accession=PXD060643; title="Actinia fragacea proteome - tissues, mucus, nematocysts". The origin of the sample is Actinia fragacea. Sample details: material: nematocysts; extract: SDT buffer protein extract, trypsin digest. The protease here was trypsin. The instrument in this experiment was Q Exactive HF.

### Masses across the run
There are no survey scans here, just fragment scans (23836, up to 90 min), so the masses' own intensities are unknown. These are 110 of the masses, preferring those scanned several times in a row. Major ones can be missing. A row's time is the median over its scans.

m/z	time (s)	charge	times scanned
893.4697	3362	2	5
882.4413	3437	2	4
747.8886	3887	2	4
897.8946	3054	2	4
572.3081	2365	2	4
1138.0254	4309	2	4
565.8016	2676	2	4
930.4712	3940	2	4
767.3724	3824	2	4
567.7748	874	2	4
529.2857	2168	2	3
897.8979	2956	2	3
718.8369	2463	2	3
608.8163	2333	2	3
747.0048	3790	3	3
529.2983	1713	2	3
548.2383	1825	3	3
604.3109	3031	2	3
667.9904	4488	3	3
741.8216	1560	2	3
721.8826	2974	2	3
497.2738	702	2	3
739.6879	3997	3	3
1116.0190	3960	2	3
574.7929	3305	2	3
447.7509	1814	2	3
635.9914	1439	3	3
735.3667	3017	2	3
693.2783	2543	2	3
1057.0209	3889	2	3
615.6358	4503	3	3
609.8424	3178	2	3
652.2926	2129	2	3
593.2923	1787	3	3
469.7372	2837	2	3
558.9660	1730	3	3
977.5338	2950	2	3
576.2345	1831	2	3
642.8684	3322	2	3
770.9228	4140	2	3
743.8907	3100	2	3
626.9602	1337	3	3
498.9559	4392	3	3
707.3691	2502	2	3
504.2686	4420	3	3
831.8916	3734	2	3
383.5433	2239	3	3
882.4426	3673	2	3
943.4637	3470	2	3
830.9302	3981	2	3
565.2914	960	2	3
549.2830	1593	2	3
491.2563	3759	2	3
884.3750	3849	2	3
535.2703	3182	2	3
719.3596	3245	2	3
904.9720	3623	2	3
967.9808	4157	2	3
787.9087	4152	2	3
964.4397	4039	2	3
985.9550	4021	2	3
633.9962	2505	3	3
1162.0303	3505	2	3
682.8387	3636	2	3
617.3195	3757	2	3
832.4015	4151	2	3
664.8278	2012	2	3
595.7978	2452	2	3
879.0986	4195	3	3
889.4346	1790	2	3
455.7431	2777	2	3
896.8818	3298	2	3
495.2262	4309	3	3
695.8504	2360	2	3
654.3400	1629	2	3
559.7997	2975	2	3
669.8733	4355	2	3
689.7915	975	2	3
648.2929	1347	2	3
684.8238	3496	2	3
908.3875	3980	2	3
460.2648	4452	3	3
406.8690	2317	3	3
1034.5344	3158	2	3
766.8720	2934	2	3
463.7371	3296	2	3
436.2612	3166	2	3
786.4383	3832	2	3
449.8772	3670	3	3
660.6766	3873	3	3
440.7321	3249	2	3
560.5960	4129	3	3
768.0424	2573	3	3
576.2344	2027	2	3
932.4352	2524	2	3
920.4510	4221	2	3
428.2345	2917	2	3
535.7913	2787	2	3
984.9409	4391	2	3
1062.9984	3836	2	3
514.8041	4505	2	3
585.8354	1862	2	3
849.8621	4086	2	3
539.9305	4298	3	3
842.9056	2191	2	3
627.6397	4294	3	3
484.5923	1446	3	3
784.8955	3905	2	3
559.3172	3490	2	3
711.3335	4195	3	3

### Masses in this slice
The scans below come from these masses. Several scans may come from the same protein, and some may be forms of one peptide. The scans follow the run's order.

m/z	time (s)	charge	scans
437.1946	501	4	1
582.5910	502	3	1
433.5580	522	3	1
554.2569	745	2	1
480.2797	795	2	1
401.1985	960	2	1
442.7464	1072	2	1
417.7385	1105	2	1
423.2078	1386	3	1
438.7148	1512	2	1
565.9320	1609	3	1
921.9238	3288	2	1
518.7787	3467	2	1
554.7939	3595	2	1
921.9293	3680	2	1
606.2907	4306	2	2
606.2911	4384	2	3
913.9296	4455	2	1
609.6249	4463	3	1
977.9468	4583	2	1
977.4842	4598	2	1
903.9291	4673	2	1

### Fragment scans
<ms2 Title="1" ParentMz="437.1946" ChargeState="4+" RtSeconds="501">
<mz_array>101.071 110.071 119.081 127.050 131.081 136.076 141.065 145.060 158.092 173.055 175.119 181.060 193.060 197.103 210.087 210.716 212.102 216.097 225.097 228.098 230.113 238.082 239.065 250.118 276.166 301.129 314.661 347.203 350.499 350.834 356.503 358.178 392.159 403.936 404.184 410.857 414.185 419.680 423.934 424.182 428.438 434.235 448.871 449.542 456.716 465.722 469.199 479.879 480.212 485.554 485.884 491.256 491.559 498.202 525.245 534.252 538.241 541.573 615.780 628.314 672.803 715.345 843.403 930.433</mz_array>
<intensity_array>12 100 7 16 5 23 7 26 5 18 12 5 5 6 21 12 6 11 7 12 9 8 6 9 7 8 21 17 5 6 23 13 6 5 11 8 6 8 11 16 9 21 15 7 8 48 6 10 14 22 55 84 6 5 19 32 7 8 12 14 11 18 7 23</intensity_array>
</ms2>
Possible identities:
* DGTQNYHSQSHGSATR: very high
Source protein: Uncharacterized protein LOC116306312 (LOC116306312, A0A6P8J3P4, Actinia tenebrosa)
Matched peaks: {"101.071": "immonium Q", "110.071": "immonium H", "136.076": "immonium Y", "145.060": "a2", "158.092": "y1-NH3", "173.055": "b2", "175.119": "y1", "197.103": "int HS-CO", "212.102": "int TQ-H2O", "216.097": "int SQ", "225.097": "int HS", "230.113": "int TQ", "276.166": "y2", "301.129": "int YH", "314.661": "y6++", "347.203": "y3", "356.503": "y10+++", "358.178": "y7++", "410.857": "y11+++", "434.235": "y4", "448.871": "y12+++", "456.716": "y9-H2O++", "465.722": "y9++", "491.256": "y5", "491.559": "y13+++", "525.245": "y14+++", "534.252": "y10++", "615.780": "y11++", "628.314": "y6", "672.803": "y12++", "715.345": "y7", "843.403": "y8", "930.433": "y9"}

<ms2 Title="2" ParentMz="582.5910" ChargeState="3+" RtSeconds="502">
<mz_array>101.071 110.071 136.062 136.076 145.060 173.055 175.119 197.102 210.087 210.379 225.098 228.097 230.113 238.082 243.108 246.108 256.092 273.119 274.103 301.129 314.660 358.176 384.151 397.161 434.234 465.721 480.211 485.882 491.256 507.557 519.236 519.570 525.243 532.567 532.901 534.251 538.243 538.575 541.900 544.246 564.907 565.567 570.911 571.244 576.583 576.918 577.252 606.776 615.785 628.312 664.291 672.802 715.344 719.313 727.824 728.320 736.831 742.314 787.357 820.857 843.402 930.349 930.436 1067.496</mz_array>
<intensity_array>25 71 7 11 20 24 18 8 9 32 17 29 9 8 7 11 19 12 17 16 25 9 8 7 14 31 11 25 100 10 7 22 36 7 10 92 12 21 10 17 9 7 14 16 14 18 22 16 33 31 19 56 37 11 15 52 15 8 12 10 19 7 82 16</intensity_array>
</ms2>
Same neutral mass as scan 1, at another charge and at about the same time. Shared peaks include that scan's y7, y7++, y8, y9, y9++, y10++, y11++ and y12++.
Possible identities:
* DGTQNYHSQSHGSATR: very high
Source protein: Uncharacterized protein LOC116306312 (LOC116306312, A0A6P8J3P4, Actinia tenebrosa)
Matched peaks: {"101.071": "immonium Q", "110.071": "immonium H", "136.076": "immonium Y", "145.060": "a2", "173.055": "b2", "175.119": "y1", "197.102": "int HS-CO", "225.098": "int HS", "230.113": "int TQ", "243.108": "int QN", "246.108": "a3", "256.092": "b3-H2O", "274.103": "b3", "301.129": "int YH", "314.660": "y6++", "358.176": "y7++", "384.151": "b4-H2O", "434.234": "y4", "465.721": "y9++", "491.256": "y5", "525.243": "y10-H2O++", "534.251": "y10++", "544.246": "y15+++", "576.583": "p-H2O+++", "576.918": "p-NH3+++", "577.252": "p-NH3+++ M+1", "606.776": "y11-H2O++", "615.785": "y11++", "628.312": "y6", "664.291": "y12-NH3++", "672.802": "y12++", "715.344": "y7", "727.824": "y13-H2O++", "728.320": "y13-NH3++", "736.831": "y13++", "787.357": "y14++", "843.402": "y8", "930.436": "y9", "1067.496": "y10"}

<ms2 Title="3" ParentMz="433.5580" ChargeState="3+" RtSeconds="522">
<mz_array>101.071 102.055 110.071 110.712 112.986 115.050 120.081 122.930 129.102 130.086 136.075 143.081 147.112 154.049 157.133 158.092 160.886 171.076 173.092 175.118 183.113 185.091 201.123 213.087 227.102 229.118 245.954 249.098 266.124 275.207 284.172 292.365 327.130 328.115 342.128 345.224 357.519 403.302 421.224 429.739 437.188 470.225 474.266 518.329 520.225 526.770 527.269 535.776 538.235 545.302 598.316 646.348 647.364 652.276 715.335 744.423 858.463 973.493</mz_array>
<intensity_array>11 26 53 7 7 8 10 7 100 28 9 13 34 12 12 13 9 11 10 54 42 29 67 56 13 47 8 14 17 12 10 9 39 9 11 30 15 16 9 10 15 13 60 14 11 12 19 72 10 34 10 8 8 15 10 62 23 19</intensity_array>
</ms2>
Possible identities:
* LDPDNPEDKKK: very high
Source protein: Elongation factor 1-gamma (LOC116295945, A0A6P8HTP2, Actinia tenebrosa)
Matched peaks: {"102.055": "immonium E", "129.102": "y1-H2O", "130.086": "y1-NH3", "147.112": "y1", "201.123": "a2", "229.118": "b2", "275.207": "y2", "327.130": "int PDN", "328.115": "int DPD", "342.128": "int PED", "357.519": "y9+++", "403.302": "y3", "421.224": "y7-NH3++", "429.739": "y7++", "470.225": "int PEDK", "518.329": "y4", "526.770": "y9-H2O++", "535.776": "y9++", "598.316": "int PEDKK", "744.423": "y6", "858.463": "y7", "973.493": "y8"}

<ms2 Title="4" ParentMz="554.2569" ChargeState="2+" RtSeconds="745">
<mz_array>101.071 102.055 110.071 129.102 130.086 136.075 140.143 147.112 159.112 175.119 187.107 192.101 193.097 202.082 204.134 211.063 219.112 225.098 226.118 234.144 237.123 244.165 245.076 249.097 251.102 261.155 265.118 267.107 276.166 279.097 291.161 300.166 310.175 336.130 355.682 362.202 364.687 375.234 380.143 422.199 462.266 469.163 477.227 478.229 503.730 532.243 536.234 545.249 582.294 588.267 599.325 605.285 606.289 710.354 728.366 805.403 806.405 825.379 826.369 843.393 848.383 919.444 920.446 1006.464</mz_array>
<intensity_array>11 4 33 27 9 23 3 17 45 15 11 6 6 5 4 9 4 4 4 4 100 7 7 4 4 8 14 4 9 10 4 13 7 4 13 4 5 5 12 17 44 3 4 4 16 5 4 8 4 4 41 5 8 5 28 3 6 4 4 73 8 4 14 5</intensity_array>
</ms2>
Possible identities:
* TYDEHSVTR: very high
Source protein: Uncharacterized protein LOC116306312 (LOC116306312, A0A6P8J3P4, Actinia tenebrosa)
Matched peaks: {"102.055": "immonium E", "110.071": "immonium H", "136.075": "immonium Y", "175.119": "y1", "225.098": "int HS", "237.123": "a2", "245.076": "int DE", "249.097": "int EH-H2O", "251.102": "int YD-CO", "265.118": "b2", "267.107": "int EH", "276.166": "y2", "279.097": "int YD", "291.161": "y5-H2O++", "300.166": "y5++", "355.682": "y6-H2O++", "364.687": "y6++", "375.234": "y3", "380.143": "b3", "422.199": "y7++", "462.266": "y4", "469.163": "int DEHS", "503.730": "y8++", "545.249": "p-H2O++", "582.294": "y5-NH3", "599.325": "y5", "710.354": "y6-H2O", "728.366": "y6", "825.379": "y7-H2O", "826.369": "y7-NH3", "843.393": "y7", "1006.464": "y8"}
Probably co-isolated: SVNSIQDQSK, 2+, precursor 553.28. Ions: y1 147.112, b2 187.107, y2 234.144, y3 362.202, y4 477.227, y5 605.285, y7 805.403, y8 919.444

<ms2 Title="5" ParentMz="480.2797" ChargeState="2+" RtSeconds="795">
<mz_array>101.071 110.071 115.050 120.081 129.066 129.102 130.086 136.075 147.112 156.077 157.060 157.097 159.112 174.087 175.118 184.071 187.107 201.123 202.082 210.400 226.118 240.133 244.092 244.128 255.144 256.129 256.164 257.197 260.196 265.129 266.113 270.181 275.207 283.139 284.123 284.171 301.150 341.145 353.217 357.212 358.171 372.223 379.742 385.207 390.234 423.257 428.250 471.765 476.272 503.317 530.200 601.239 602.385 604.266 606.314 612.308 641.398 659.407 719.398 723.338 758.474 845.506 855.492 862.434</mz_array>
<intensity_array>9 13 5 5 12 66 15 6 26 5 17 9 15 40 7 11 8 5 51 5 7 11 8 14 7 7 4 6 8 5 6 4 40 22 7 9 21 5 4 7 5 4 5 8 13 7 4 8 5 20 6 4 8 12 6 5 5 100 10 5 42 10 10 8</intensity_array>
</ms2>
Possible identities:
* NSVGVLDKK: very high
Source protein: Uncharacterized protein LOC116306312 (LOC116306312, A0A6P8J3P4, Actinia tenebrosa)
Matched peaks: {"129.102": "y1-H2O", "130.086": "y1-NH3", "147.112": "y1", "157.097": "int VG", "159.112": "int SV-CO", "174.087": "a2", "184.071": "b2-H2O", "187.107": "int SV", "202.082": "b2", "244.128": "int DK", "256.164": "int VGV", "257.197": "y2-H2O", "270.181": "int GVL", "275.207": "y2", "283.139": "b3-H2O", "284.123": "b3-NH3", "301.150": "b3", "341.145": "b4-NH3", "357.212": "int LDK", "358.171": "b4", "372.223": "y3-H2O", "379.742": "y7++", "385.207": "int GVLD", "390.234": "y3", "423.257": "y8++", "471.765": "p-NH3++", "503.317": "y4", "602.385": "y5", "641.398": "y6-H2O", "659.407": "y6", "758.474": "y7", "845.506": "y8"}

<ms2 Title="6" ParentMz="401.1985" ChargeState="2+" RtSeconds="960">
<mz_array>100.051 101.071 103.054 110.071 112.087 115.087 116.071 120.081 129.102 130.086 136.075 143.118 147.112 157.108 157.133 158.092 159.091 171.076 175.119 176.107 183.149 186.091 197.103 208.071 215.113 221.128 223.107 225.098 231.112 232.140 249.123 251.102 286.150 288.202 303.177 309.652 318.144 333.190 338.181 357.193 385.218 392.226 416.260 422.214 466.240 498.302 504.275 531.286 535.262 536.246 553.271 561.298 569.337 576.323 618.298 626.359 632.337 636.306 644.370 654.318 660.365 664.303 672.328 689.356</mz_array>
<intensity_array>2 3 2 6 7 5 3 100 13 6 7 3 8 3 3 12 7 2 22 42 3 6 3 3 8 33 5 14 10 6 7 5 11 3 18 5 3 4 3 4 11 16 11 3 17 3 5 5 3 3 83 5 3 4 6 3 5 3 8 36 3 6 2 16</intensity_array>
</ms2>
Possible identities:
* FTSYAGR: very high
Source protein: Uncharacterized protein LOC116306312 (LOC116306312, A0A6P8J3P4, Actinia tenebrosa)
Matched peaks: {"112.087": "immonium R-NH3", "120.081": "immonium F", "136.075": "immonium Y", "157.108": "y1-H2O", "158.092": "y1-NH3", "175.119": "y1", "215.113": "y2-NH3", "221.128": "a2", "223.107": "int SY-CO", "231.112": "b2-H2O", "232.140": "y2", "249.123": "b2", "251.102": "int SY", "286.150": "y3-NH3", "303.177": "y3", "318.144": "b3-H2O", "466.240": "y4", "535.262": "y5-H2O", "536.246": "y5-NH3", "553.271": "y5", "636.306": "y6-H2O", "654.318": "y6"}

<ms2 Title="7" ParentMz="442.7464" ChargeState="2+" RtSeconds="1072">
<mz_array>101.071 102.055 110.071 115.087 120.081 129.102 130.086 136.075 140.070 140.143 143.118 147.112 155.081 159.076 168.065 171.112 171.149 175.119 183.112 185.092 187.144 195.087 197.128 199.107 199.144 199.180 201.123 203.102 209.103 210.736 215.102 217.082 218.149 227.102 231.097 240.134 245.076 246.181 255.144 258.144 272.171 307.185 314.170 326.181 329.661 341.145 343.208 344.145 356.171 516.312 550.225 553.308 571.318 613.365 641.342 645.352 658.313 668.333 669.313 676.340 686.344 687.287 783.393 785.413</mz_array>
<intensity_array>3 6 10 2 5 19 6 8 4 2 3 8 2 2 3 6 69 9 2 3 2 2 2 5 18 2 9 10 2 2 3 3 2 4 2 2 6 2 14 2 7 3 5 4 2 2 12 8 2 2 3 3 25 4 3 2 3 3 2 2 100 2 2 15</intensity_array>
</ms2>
Possible identities:
* VVDEVAPR: very high
Source protein: Uncharacterized protein LOC116306312 (LOC116306312, A0A6P8J3P4, Actinia tenebrosa)
Matched peaks: {"102.055": "immonium E", "143.118": "int VA-CO", "171.112": "int VA", "171.149": "a2", "175.119": "y1", "199.144": "b2", "215.102": "int VD", "217.082": "int DE-CO", "245.076": "int DE", "255.144": "y2-NH3", "272.171": "y2", "314.170": "b3", "326.181": "y3-NH3", "343.208": "y3", "344.145": "int VDE", "553.308": "y5-H2O", "571.318": "y5", "668.333": "y6-H2O", "669.313": "y6-NH3", "686.344": "y6", "785.413": "y7"}

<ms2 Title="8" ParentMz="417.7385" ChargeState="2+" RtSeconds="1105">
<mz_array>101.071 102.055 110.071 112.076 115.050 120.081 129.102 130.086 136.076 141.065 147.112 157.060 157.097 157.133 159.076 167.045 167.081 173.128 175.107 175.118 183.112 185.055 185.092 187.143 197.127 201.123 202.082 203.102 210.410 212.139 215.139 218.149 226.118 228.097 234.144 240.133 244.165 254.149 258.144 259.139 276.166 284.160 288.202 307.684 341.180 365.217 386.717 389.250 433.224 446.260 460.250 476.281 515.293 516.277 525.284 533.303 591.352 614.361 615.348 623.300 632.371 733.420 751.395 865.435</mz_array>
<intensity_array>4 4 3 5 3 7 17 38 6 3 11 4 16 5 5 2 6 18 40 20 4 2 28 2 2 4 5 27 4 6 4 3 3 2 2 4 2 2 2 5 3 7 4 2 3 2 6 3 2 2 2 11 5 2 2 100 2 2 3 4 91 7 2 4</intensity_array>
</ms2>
Possible identities:
* TTVGSLTR: very high
Source protein: Uncharacterized protein LOC116306312 (LOC116306312, A0A6P8J3P4, Actinia tenebrosa)
Matched peaks: {"129.102": "int VG-CO", "157.097": "int VG", "173.128": "int TV-CO", "175.107": "a2", "175.118": "y1", "183.112": "int TV-H2O", "185.092": "b2-H2O", "187.143": "int LT-CO", "197.127": "int LT-H2O", "201.123": "int TV", "203.102": "b2", "215.139": "int LT", "240.133": "int TVG-H2O", "258.144": "int TVG", "259.139": "y2-NH3", "276.166": "y2", "284.160": "b3-H2O", "307.684": "y6-H2O++", "341.180": "b4-H2O", "389.250": "y3", "476.281": "y4", "515.293": "y5-H2O", "516.277": "y5-NH3", "533.303": "y5", "614.361": "y6-H2O", "615.348": "y6-NH3", "632.371": "y6", "733.420": "y7"}

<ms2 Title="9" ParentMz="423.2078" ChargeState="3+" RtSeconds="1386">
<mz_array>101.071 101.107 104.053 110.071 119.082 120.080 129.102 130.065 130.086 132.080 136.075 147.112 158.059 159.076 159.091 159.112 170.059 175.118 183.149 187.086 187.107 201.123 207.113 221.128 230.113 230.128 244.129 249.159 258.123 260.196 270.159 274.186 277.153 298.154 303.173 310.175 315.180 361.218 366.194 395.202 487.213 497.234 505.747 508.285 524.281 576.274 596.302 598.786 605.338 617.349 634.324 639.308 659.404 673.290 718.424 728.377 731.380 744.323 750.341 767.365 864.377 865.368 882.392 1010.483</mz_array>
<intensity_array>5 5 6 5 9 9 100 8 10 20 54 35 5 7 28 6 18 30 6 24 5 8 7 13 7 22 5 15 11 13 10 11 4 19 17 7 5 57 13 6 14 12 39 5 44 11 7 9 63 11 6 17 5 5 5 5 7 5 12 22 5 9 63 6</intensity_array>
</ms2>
Possible identities:
* AWKDQDYSVR: very high
Source protein: Uncharacterized protein LOC116306312 (LOC116306312, A0A6P8J3P4, Actinia tenebrosa)
Matched peaks: {"101.071": "immonium Q", "101.107": "immonium K", "136.075": "immonium Y", "159.091": "immonium W", "159.112": "int SV-CO", "175.118": "y1", "187.107": "int SV", "230.128": "a2", "244.129": "int KD", "258.123": "b2", "274.186": "y2", "315.180": "int WK", "361.218": "y3", "487.213": "int KDQD", "497.234": "y8-NH3++", "505.747": "y8++", "524.281": "y4", "598.786": "y9++", "639.308": "y5", "744.323": "b6", "750.341": "y6-NH3", "767.365": "y6", "864.377": "y7-H2O", "865.368": "y7-NH3", "882.392": "y7", "1010.483": "y8"}

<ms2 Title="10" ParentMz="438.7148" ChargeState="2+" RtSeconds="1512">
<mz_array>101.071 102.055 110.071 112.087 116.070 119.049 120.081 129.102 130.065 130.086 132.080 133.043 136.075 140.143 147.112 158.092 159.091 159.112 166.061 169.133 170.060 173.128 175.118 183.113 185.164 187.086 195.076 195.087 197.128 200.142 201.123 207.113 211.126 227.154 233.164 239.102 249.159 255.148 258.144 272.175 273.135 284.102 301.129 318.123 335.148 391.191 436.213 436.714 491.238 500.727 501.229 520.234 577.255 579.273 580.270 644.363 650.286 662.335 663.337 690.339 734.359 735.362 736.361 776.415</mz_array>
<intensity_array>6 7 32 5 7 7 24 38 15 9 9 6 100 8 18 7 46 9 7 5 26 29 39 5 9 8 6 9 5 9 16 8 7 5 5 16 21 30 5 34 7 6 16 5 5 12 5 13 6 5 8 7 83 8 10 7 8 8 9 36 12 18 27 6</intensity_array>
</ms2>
Possible identities:
* WLGESER: very high
Source protein: vesicle-fusing ATPase (LOC116298552, A0A6P8I6G7, Actinia tenebrosa)
Matched peaks: {"102.055": "immonium E", "112.087": "immonium R-NH3", "158.092": "y1-NH3", "159.091": "immonium W", "175.118": "y1", "272.175": "a2", "391.191": "y3", "520.234": "y4", "577.255": "y5", "690.339": "y6"}

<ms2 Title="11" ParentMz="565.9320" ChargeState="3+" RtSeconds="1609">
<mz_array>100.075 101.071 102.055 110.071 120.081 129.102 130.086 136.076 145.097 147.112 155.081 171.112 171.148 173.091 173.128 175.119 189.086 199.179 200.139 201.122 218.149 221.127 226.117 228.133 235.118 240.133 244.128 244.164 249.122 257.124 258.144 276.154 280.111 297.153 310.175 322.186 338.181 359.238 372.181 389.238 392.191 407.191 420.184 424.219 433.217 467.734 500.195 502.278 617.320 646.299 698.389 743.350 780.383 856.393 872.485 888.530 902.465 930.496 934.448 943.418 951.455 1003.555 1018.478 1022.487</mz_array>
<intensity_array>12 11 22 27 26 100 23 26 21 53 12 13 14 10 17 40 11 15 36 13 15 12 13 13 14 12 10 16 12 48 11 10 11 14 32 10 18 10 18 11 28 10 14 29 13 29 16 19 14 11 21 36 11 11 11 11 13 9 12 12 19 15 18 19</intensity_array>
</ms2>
Possible identities:
* ATEEDKAGNYEEALR: very high
Source protein: vesicle-fusing ATPase (LOC116298552, A0A6P8I6G7, Actinia tenebrosa)
Matched peaks: {"102.055": "immonium E", "136.076": "immonium Y", "145.097": "a2", "155.081": "b2-H2O", "173.091": "b2", "175.119": "y1", "359.238": "y3", "617.320": "y5", "780.383": "y6", "951.455": "y8", "1022.487": "y9"}

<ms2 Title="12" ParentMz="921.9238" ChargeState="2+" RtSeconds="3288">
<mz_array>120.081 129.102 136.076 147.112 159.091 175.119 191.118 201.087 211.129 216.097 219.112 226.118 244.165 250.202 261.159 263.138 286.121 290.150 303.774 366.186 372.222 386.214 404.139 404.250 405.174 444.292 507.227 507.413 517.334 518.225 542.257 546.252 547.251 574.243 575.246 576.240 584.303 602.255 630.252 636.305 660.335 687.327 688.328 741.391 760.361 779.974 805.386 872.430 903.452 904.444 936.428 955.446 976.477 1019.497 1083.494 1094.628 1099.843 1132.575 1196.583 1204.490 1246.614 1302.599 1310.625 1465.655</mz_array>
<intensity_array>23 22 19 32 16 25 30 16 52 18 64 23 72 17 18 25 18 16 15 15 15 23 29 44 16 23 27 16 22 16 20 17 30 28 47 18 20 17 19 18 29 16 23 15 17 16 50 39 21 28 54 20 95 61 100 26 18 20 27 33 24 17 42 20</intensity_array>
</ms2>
Possible identities:
* AFADQNLFMAM(+15.99)NTQPK: high
Source protein: Uncharacterized protein LOC116306312 (LOC116306312, A0A6P8J3P4, Actinia tenebrosa)
Matched peaks: {"120.081": "immonium F", "129.102": "y1-H2O", "147.112": "y1", "191.118": "a2", "219.112": "b2", "244.165": "y2", "290.150": "b3", "372.222": "y3", "405.174": "b4", "630.252": "b6-NH3", "741.391": "y7-CH4SO", "760.361": "b7", "805.386": "y7", "872.430": "y8-CH4SO", "936.428": "y8", "1019.497": "y9-CH4SO", "1083.494": "y9", "1132.575": "y10-CH4SO", "1196.583": "y10", "1310.625": "y11"}

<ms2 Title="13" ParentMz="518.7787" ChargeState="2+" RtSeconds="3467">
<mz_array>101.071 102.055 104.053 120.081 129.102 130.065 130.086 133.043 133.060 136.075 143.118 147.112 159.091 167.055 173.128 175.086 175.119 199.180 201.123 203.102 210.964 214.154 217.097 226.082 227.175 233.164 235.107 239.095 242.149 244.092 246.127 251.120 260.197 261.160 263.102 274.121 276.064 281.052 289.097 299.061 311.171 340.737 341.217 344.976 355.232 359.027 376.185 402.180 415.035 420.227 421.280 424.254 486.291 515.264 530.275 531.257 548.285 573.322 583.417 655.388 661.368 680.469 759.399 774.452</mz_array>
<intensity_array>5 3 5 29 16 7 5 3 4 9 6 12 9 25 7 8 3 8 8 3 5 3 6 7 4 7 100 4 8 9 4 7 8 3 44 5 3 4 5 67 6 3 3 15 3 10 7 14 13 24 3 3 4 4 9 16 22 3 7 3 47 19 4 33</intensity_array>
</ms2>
Possible identities:
* DFIIQC(+57.02)LK: very high
Source protein: mitogen-activated protein kinase kinase (LOC116288722, A0A6P8HFQ3, Actinia tenebrosa)
Matched peaks: {"101.071": "immonium Q", "120.081": "immonium F", "129.102": "y1-H2O", "130.086": "y1-NH3", "133.043": "immonium C(cam)", "147.112": "y1", "199.180": "int II-CO", "214.154": "int IQ-CO", "227.175": "int II", "233.164": "int FI-CO", "235.107": "a2", "242.149": "int IQ", "246.127": "int C(+57.02)L-CO", "260.197": "y2", "261.160": "int FI", "263.102": "b2", "274.121": "int C(+57.02)L", "289.097": "int QC(+57.02)", "355.232": "int IIQ", "376.185": "b3", "402.180": "int IQC(+57.02)", "420.227": "y3", "515.264": "int IIQC(+57.02)", "530.275": "y4-H2O", "531.257": "y4-NH3", "548.285": "y4", "661.368": "y5", "774.452": "y6"}

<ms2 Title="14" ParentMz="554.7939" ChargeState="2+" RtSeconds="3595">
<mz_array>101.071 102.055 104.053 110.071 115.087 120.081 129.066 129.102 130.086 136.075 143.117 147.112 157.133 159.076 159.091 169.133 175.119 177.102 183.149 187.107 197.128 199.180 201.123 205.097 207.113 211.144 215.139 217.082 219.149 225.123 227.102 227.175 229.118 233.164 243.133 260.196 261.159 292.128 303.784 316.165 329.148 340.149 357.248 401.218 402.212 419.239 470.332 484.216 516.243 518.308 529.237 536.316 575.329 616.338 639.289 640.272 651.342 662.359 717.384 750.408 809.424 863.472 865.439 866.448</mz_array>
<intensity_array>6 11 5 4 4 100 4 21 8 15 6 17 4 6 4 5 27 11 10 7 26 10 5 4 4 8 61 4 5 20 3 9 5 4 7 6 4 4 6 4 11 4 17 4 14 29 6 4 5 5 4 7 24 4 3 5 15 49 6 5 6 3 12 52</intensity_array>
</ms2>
Possible identities:
* ELGFSGVPFR: very high
Source protein: FACT complex subunit (LOC116303973, A0A6P8IT75, Actinia tenebrosa)
Matched peaks: {"102.055": "a1", "120.081": "immonium F", "169.133": "int VP-CO", "175.119": "y1", "177.102": "int GF-CO", "197.128": "int VP", "205.097": "int GF", "215.139": "a2", "225.123": "b2-H2O", "243.133": "b2", "292.128": "int GFS", "401.218": "int GVPF", "402.212": "y3-NH3", "419.239": "y3", "516.243": "b5-H2O", "518.308": "y4", "575.329": "y5", "662.359": "y6", "809.424": "y7", "866.448": "y8"}

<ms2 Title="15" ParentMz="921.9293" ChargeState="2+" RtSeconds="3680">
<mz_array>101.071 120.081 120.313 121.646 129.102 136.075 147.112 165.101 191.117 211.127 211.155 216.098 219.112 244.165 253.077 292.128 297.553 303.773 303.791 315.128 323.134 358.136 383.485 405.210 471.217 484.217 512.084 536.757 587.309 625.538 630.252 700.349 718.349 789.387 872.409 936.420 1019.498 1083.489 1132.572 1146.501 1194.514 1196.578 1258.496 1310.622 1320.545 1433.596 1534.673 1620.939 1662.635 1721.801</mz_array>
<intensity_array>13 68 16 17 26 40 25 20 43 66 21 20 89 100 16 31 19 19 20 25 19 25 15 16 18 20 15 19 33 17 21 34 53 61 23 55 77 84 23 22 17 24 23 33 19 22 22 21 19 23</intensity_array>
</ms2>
The same precursor as scan 12, but 7 min later. A modification may sit on another residue here, which would move the fragments between the two sites. Recurring here: scan 12's b2, y1, y2, y8, y9, y10 and y11.
Possible identities:
* AFADQNLFM(+15.99)AMNTQPK: very high
Source protein: Uncharacterized protein LOC116306312 (LOC116306312, A0A6P8J3P4, Actinia tenebrosa)
Matched peaks: {"101.071": "immonium Q", "120.081": "immonium F", "129.102": "y1-H2O", "147.112": "y1", "191.117": "a2", "216.098": "int NT", "219.112": "b2", "244.165": "y2", "315.128": "int ADQ", "358.136": "int DQN", "471.217": "int DQNL", "587.309": "y5", "630.252": "b6-NH3", "700.349": "y6-H2O", "718.349": "y6", "789.387": "y7", "936.420": "y8", "1019.498": "y9-CH4SO", "1083.489": "y9", "1132.572": "y10-CH4SO", "1196.578": "y10", "1310.622": "y11"}

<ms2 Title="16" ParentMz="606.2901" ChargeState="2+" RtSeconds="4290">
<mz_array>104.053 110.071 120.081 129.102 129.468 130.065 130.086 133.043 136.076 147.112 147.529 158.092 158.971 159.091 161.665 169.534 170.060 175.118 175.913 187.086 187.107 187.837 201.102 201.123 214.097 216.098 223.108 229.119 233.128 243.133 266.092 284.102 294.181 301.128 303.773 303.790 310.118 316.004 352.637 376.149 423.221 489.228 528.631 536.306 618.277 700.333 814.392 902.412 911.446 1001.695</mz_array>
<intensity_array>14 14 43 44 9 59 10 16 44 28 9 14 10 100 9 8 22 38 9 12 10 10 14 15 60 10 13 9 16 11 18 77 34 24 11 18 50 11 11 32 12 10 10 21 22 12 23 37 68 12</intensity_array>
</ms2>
Possible identities:
* WNPYDIEFK: very high
Source protein: Uncharacterized protein LOC116306312 (LOC116306312, A0A6P8J3P4, Actinia tenebrosa)
Matched peaks: {"120.081": "immonium F", "129.102": "y1-H2O", "130.086": "y1-NH3", "136.076": "immonium Y", "147.112": "y1", "159.091": "immonium W", "201.123": "int DI-CO", "229.119": "int DI", "243.133": "int IE", "284.102": "b2-NH3", "294.181": "y2", "301.128": "b2", "376.149": "int PYD", "423.221": "y3", "489.228": "int PYDI", "536.306": "y4", "618.277": "int PYDIE", "814.392": "y6", "911.446": "y7"}

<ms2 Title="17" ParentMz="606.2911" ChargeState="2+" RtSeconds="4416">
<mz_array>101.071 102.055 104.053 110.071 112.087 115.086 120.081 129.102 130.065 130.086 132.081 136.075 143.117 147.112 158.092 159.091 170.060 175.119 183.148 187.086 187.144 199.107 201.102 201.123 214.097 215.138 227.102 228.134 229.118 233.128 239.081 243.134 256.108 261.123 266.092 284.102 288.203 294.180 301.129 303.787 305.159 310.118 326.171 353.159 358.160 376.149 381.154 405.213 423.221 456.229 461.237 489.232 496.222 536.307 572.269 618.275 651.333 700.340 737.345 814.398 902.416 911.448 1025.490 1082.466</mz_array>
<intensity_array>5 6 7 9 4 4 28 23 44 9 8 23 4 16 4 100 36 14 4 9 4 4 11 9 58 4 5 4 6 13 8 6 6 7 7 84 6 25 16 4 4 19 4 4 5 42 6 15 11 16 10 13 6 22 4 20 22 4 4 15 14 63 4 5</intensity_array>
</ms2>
Same precursor as scan 16, but 2 min later. Recurring here: scan 16's b2, y1, y2, y3, y4, y6 and y7.
Possible identities:
* WNPYDIEFK: very high
Source protein: Uncharacterized protein LOC116306312 (LOC116306312, A0A6P8J3P4, Actinia tenebrosa)
Matched peaks: {"102.055": "immonium E", "120.081": "immonium F", "129.102": "y1-H2O", "130.086": "y1-NH3", "136.075": "immonium Y", "147.112": "y1", "159.091": "immonium W", "201.123": "int DI-CO", "215.138": "int IE-CO", "229.118": "int DI", "233.128": "int PY-CO", "243.134": "int IE", "261.123": "int PY", "284.102": "b2-NH3", "294.180": "y2", "301.129": "b2", "326.171": "y5++", "358.160": "int DIE", "376.149": "int PYD", "381.154": "b3-NH3", "405.213": "y3-H2O", "423.221": "y3", "456.229": "y7++", "489.232": "int PYDI", "536.307": "y4", "618.275": "int PYDIE", "651.333": "y5", "814.398": "y6", "911.448": "y7", "1025.490": "y8"}

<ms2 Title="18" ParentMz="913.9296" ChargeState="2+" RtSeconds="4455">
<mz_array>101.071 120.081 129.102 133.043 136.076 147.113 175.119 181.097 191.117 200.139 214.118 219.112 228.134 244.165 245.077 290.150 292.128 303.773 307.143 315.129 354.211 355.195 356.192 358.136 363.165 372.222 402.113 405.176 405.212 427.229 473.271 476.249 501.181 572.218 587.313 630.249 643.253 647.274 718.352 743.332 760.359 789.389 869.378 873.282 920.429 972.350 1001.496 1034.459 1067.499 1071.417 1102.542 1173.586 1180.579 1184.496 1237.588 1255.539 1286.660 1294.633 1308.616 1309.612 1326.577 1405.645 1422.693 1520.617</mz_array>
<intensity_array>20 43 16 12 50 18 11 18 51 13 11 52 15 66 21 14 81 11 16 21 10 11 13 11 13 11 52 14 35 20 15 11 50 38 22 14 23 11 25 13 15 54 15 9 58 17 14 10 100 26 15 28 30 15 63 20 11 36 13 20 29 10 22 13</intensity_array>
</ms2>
Relative to scan 12, the neutral mass is about 15.99 Da lighter. The peaks in common include scan 12's b2, b3, b4, b7, y1, y2 and y3. Shifted by that mass: scan 12's y7 to 789.389, y8 to 920.429, y9 to 1067.499, y10 to 1180.579, y11 to 1294.633.
Possible identities:
* AFADQNLFMAMNTQPK: very high
Source protein: Uncharacterized protein LOC116306312 (LOC116306312, A0A6P8J3P4, Actinia tenebrosa)
Matched peaks: {"101.071": "immonium Q", "120.081": "immonium F", "129.102": "y1-H2O", "147.113": "y1", "191.117": "a2", "200.139": "int NL-CO", "219.112": "b2", "228.134": "int NL", "244.165": "y2", "290.150": "b3", "315.129": "int ADQ", "354.211": "y3-H2O", "355.195": "y3-NH3", "356.192": "int QNL", "358.136": "int DQN", "372.222": "y3", "405.176": "b4", "473.271": "y4", "587.313": "y5", "630.249": "b6-NH3", "647.274": "b6", "718.352": "y6", "743.332": "b7-NH3", "760.359": "b7", "789.389": "y7", "920.429": "y8", "1067.499": "y9", "1180.579": "y10", "1294.633": "y11", "1405.645": "y12-NH3", "1422.693": "y12"}
Probably co-isolated: YQILAPTAVSGQFMDGK, 2+, precursor 913.46. Ions: b2 292.128, b3 405.212, y8 869.378, y12 1237.588, y13 1308.616

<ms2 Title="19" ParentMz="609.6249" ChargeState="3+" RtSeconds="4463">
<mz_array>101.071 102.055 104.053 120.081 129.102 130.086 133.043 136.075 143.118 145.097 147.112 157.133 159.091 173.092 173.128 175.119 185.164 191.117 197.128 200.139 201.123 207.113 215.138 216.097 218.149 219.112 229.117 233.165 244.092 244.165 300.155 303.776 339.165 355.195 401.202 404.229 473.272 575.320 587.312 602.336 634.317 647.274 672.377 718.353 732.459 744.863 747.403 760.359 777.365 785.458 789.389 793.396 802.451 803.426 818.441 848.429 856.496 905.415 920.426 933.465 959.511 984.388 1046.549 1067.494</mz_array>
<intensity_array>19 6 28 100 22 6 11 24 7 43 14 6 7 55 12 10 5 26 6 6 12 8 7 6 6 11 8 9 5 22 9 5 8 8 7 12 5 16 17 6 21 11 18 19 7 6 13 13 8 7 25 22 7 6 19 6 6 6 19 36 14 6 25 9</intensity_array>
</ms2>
Same neutral mass as scan 18, at another charge and at about the same time. The peaks in common include scan 18's y1, y2, y4, y5, y6, y7, y8 and y9.
Possible identities:
* AFADQNLFMAMNTQPK: very high
Source protein: Uncharacterized protein LOC116306312 (LOC116306312, A0A6P8J3P4, Actinia tenebrosa)
Matched peaks: {"101.071": "immonium Q", "104.053": "immonium M", "120.081": "immonium F", "129.102": "y1-H2O", "130.086": "y1-NH3", "147.112": "y1", "191.117": "a2", "219.112": "b2", "244.165": "y2", "355.195": "y3-NH3", "473.272": "y4", "587.312": "y5", "647.274": "b6", "718.353": "y6", "760.359": "b7", "789.389": "y7", "920.426": "y8", "1067.494": "y9"}
Probably co-isolated: TALDAITEWAK, 2+, precursor 609.82. Ions: b2 173.092, y2 218.149, b4 401.202, y3 404.229, y5 634.317, y6 747.403, y7 818.441, y8 933.465, y9 1046.549

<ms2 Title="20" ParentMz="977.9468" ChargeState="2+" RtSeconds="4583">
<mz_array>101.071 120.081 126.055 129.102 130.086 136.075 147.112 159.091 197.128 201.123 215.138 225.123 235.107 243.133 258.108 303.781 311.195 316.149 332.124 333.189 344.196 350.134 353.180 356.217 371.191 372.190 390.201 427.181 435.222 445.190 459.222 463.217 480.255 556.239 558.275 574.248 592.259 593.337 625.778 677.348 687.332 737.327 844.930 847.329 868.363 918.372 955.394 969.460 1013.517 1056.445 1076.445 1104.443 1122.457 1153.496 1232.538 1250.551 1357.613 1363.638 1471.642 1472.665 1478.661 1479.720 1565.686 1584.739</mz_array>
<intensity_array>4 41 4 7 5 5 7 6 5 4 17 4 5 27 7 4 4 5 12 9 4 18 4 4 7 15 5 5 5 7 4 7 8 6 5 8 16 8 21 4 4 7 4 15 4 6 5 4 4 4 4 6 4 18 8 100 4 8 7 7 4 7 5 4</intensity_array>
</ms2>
Possible identities:
* ELFSDLPPTSMSMDAWK: very high
Source protein: Elongation factor 1-gamma (LOC116295945, A0A6P8HTP2, Actinia tenebrosa)
Matched peaks: {"120.081": "immonium F", "129.102": "y1-H2O", "130.086": "y1-NH3", "147.112": "y1", "159.091": "immonium W", "215.138": "a2", "225.123": "b2-H2O", "235.107": "int FS", "243.133": "b2", "316.149": "int SDL", "332.124": "int FSD-H2O", "333.189": "y2", "350.134": "int FSD", "372.190": "b3-H2O", "390.201": "b3", "459.222": "b4-H2O", "463.217": "int LFSD", "574.248": "b5-H2O", "592.259": "b5", "625.778": "y11++", "687.332": "b6-H2O", "737.327": "y6", "868.363": "y7", "955.394": "y8", "1056.445": "y9", "1153.496": "y10", "1232.538": "y11-H2O", "1250.551": "y11", "1363.638": "y12", "1478.661": "y13", "1565.686": "y14"}

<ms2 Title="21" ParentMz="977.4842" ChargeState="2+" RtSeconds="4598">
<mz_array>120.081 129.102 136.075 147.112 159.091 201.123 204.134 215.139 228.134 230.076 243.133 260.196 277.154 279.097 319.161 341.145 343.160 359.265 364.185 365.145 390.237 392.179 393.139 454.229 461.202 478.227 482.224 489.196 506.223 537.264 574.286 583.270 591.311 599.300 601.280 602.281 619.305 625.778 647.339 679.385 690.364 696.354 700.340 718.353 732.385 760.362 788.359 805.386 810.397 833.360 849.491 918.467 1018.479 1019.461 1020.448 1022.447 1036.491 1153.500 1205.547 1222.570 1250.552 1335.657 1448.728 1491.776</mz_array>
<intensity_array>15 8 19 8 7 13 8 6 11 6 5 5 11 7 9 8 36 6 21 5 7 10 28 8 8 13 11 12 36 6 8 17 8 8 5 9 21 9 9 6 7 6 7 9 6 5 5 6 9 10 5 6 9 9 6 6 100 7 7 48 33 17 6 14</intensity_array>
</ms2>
Possible identities:
* INDYLLWPENLTYDGK: very high
Source protein: Elongation factor 1-gamma (LOC116295945, A0A6P8HTP2, Actinia tenebrosa)
Matched peaks: {"129.102": "y1-H2O", "136.075": "immonium Y", "147.112": "y1", "159.091": "immonium W", "204.134": "y2", "215.139": "int LT", "228.134": "b2", "230.076": "int ND", "277.154": "int YL", "279.097": "int DY", "319.161": "y3", "341.145": "int PEN", "343.160": "b3", "390.237": "int YLL", "392.179": "int DYL", "393.139": "int NDY", "454.229": "int PENL", "478.227": "a4", "482.224": "y4", "489.196": "b4-NH3", "506.223": "b4", "583.270": "y5", "591.311": "a5", "602.281": "b5-NH3", "619.305": "b5", "696.354": "y6", "732.385": "b6", "810.397": "y7", "918.467": "b7", "1018.479": "y9-H2O", "1019.461": "y9-NH3", "1036.491": "y9", "1205.547": "y10-NH3", "1222.570": "y10", "1335.657": "y11", "1448.728": "y12"}

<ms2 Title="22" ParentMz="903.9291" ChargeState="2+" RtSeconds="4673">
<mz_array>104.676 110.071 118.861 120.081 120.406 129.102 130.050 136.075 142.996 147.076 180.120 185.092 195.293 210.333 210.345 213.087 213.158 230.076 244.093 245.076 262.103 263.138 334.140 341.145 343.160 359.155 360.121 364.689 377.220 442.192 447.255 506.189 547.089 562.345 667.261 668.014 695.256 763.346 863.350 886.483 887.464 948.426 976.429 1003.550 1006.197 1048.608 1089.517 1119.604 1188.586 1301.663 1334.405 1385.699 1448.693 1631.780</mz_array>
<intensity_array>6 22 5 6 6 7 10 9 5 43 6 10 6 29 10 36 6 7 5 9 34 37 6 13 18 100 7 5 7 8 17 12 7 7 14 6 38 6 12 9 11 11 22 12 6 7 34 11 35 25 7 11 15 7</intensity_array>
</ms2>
Possible identities:
* C(+39.99)WDLHPAILVIM(+15.99)PDQ: moderate
Source protein: Uncharacterized protein LOC116306312 (LOC116306312, A0A6P8J3P4, Actinia tenebrosa), if the peptide is right
Matched peaks: {"110.071": "immonium H", "130.050": "y1-NH3", "147.076": "y1", "185.092": "int PD-CO", "213.087": "int PD", "213.158": "int LV", "244.093": "y2-H2O", "245.076": "y2-NH3", "262.103": "y2", "341.145": "y3-H2O", "359.155": "y3", "360.121": "int M(+15.99)PD", "442.192": "y4-CH4SO", "506.189": "y4", "667.261": "a5", "695.256": "b5", "863.350": "b7", "976.429": "b8", "1089.517": "b9", "1188.586": "b10", "1301.663": "b11", "1448.693": "b12"}

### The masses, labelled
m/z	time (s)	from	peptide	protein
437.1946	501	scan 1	DGTQNYHSQSHGSATR	Uncharacterized protein LOC116306312 (A0A6P8J3P4)
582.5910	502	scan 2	DGTQNYHSQSHGSATR	Uncharacterized protein LOC116306312 (A0A6P8J3P4)
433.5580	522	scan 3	LDPDNPEDKKK	Elongation factor 1-gamma (A0A6P8HTP2)
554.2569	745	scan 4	TYDEHSVTR	Uncharacterized protein LOC116306312 (A0A6P8J3P4)
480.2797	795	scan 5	NSVGVLDKK	Uncharacterized protein LOC116306312 (A0A6P8J3P4)
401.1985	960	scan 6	FTSYAGR	Uncharacterized protein LOC116306312 (A0A6P8J3P4)
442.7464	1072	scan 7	VVDEVAPR	Uncharacterized protein LOC116306312 (A0A6P8J3P4)
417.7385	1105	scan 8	TTVGSLTR	Uncharacterized protein LOC116306312 (A0A6P8J3P4)
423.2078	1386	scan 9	AWKDQDYSVR	Uncharacterized protein LOC116306312 (A0A6P8J3P4)
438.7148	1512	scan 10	WLGESER	vesicle-fusing ATPase (A0A6P8I6G7)
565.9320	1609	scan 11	ATEEDKAGNYEEALR	vesicle-fusing ATPase (A0A6P8I6G7)
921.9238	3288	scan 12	AFADQNLFMAM(+15.99)NTQPK	Uncharacterized protein LOC116306312 (A0A6P8J3P4)
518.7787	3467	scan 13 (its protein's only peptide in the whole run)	DFIIQC(+57.02)LK	mitogen-activated protein kinase kinase (A0A6P8HFQ3) (rests on one peptide)
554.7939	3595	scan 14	ELGFSGVPFR	FACT complex subunit (A0A6P8IT75)
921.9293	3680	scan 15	AFADQNLFM(+15.99)AMNTQPK	Uncharacterized protein LOC116306312 (A0A6P8J3P4)
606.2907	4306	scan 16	WNPYDIEFK	Uncharacterized protein LOC116306312 (A0A6P8J3P4)
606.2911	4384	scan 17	WNPYDIEFK	Uncharacterized protein LOC116306312 (A0A6P8J3P4)
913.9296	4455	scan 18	AFADQNLFMAMNTQPK	Uncharacterized protein LOC116306312 (A0A6P8J3P4)
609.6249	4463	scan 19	AFADQNLFMAMNTQPK	Uncharacterized protein LOC116306312 (A0A6P8J3P4)
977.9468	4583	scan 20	ELFSDLPPTSMSMDAWK	Elongation factor 1-gamma (A0A6P8HTP2)
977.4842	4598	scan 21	INDYLLWPENLTYDGK	Elongation factor 1-gamma (A0A6P8HTP2)
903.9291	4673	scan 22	C(+39.99)WDLHPAILVIM(+15.99)PDQ (uncertain)	Uncharacterized protein LOC116306312 (A0A6P8J3P4), if the peptide is right

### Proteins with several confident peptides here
- Scans 1, 2, 4, 5, 6, 7, 8, 9, 12, 15, 16, 17, 18 and 19: 9 peptides of Uncharacterized protein LOC116306312 (LOC116306312, A0A6P8J3P4, Actinia tenebrosa). These scans cover residues 52-59, 88-103, 184-193, 243-249, 297-304, 310-318, 407-422, 464-472 and 529-537 of its 705 residues. Scan 22 may belong here too.
- Scans 3, 20 and 21: 3 peptides of Elongation factor 1-gamma (LOC116295945, A0A6P8HTP2, Actinia tenebrosa). These scans cover residues 260-276 and 384-410 of its 419 residues.
- Scans 10 and 11: 2 peptides of vesicle-fusing ATPase (LOC116298552, A0A6P8I6G7, Actinia tenebrosa). These scans cover residues 16-30 and 205-211 of its 441 residues.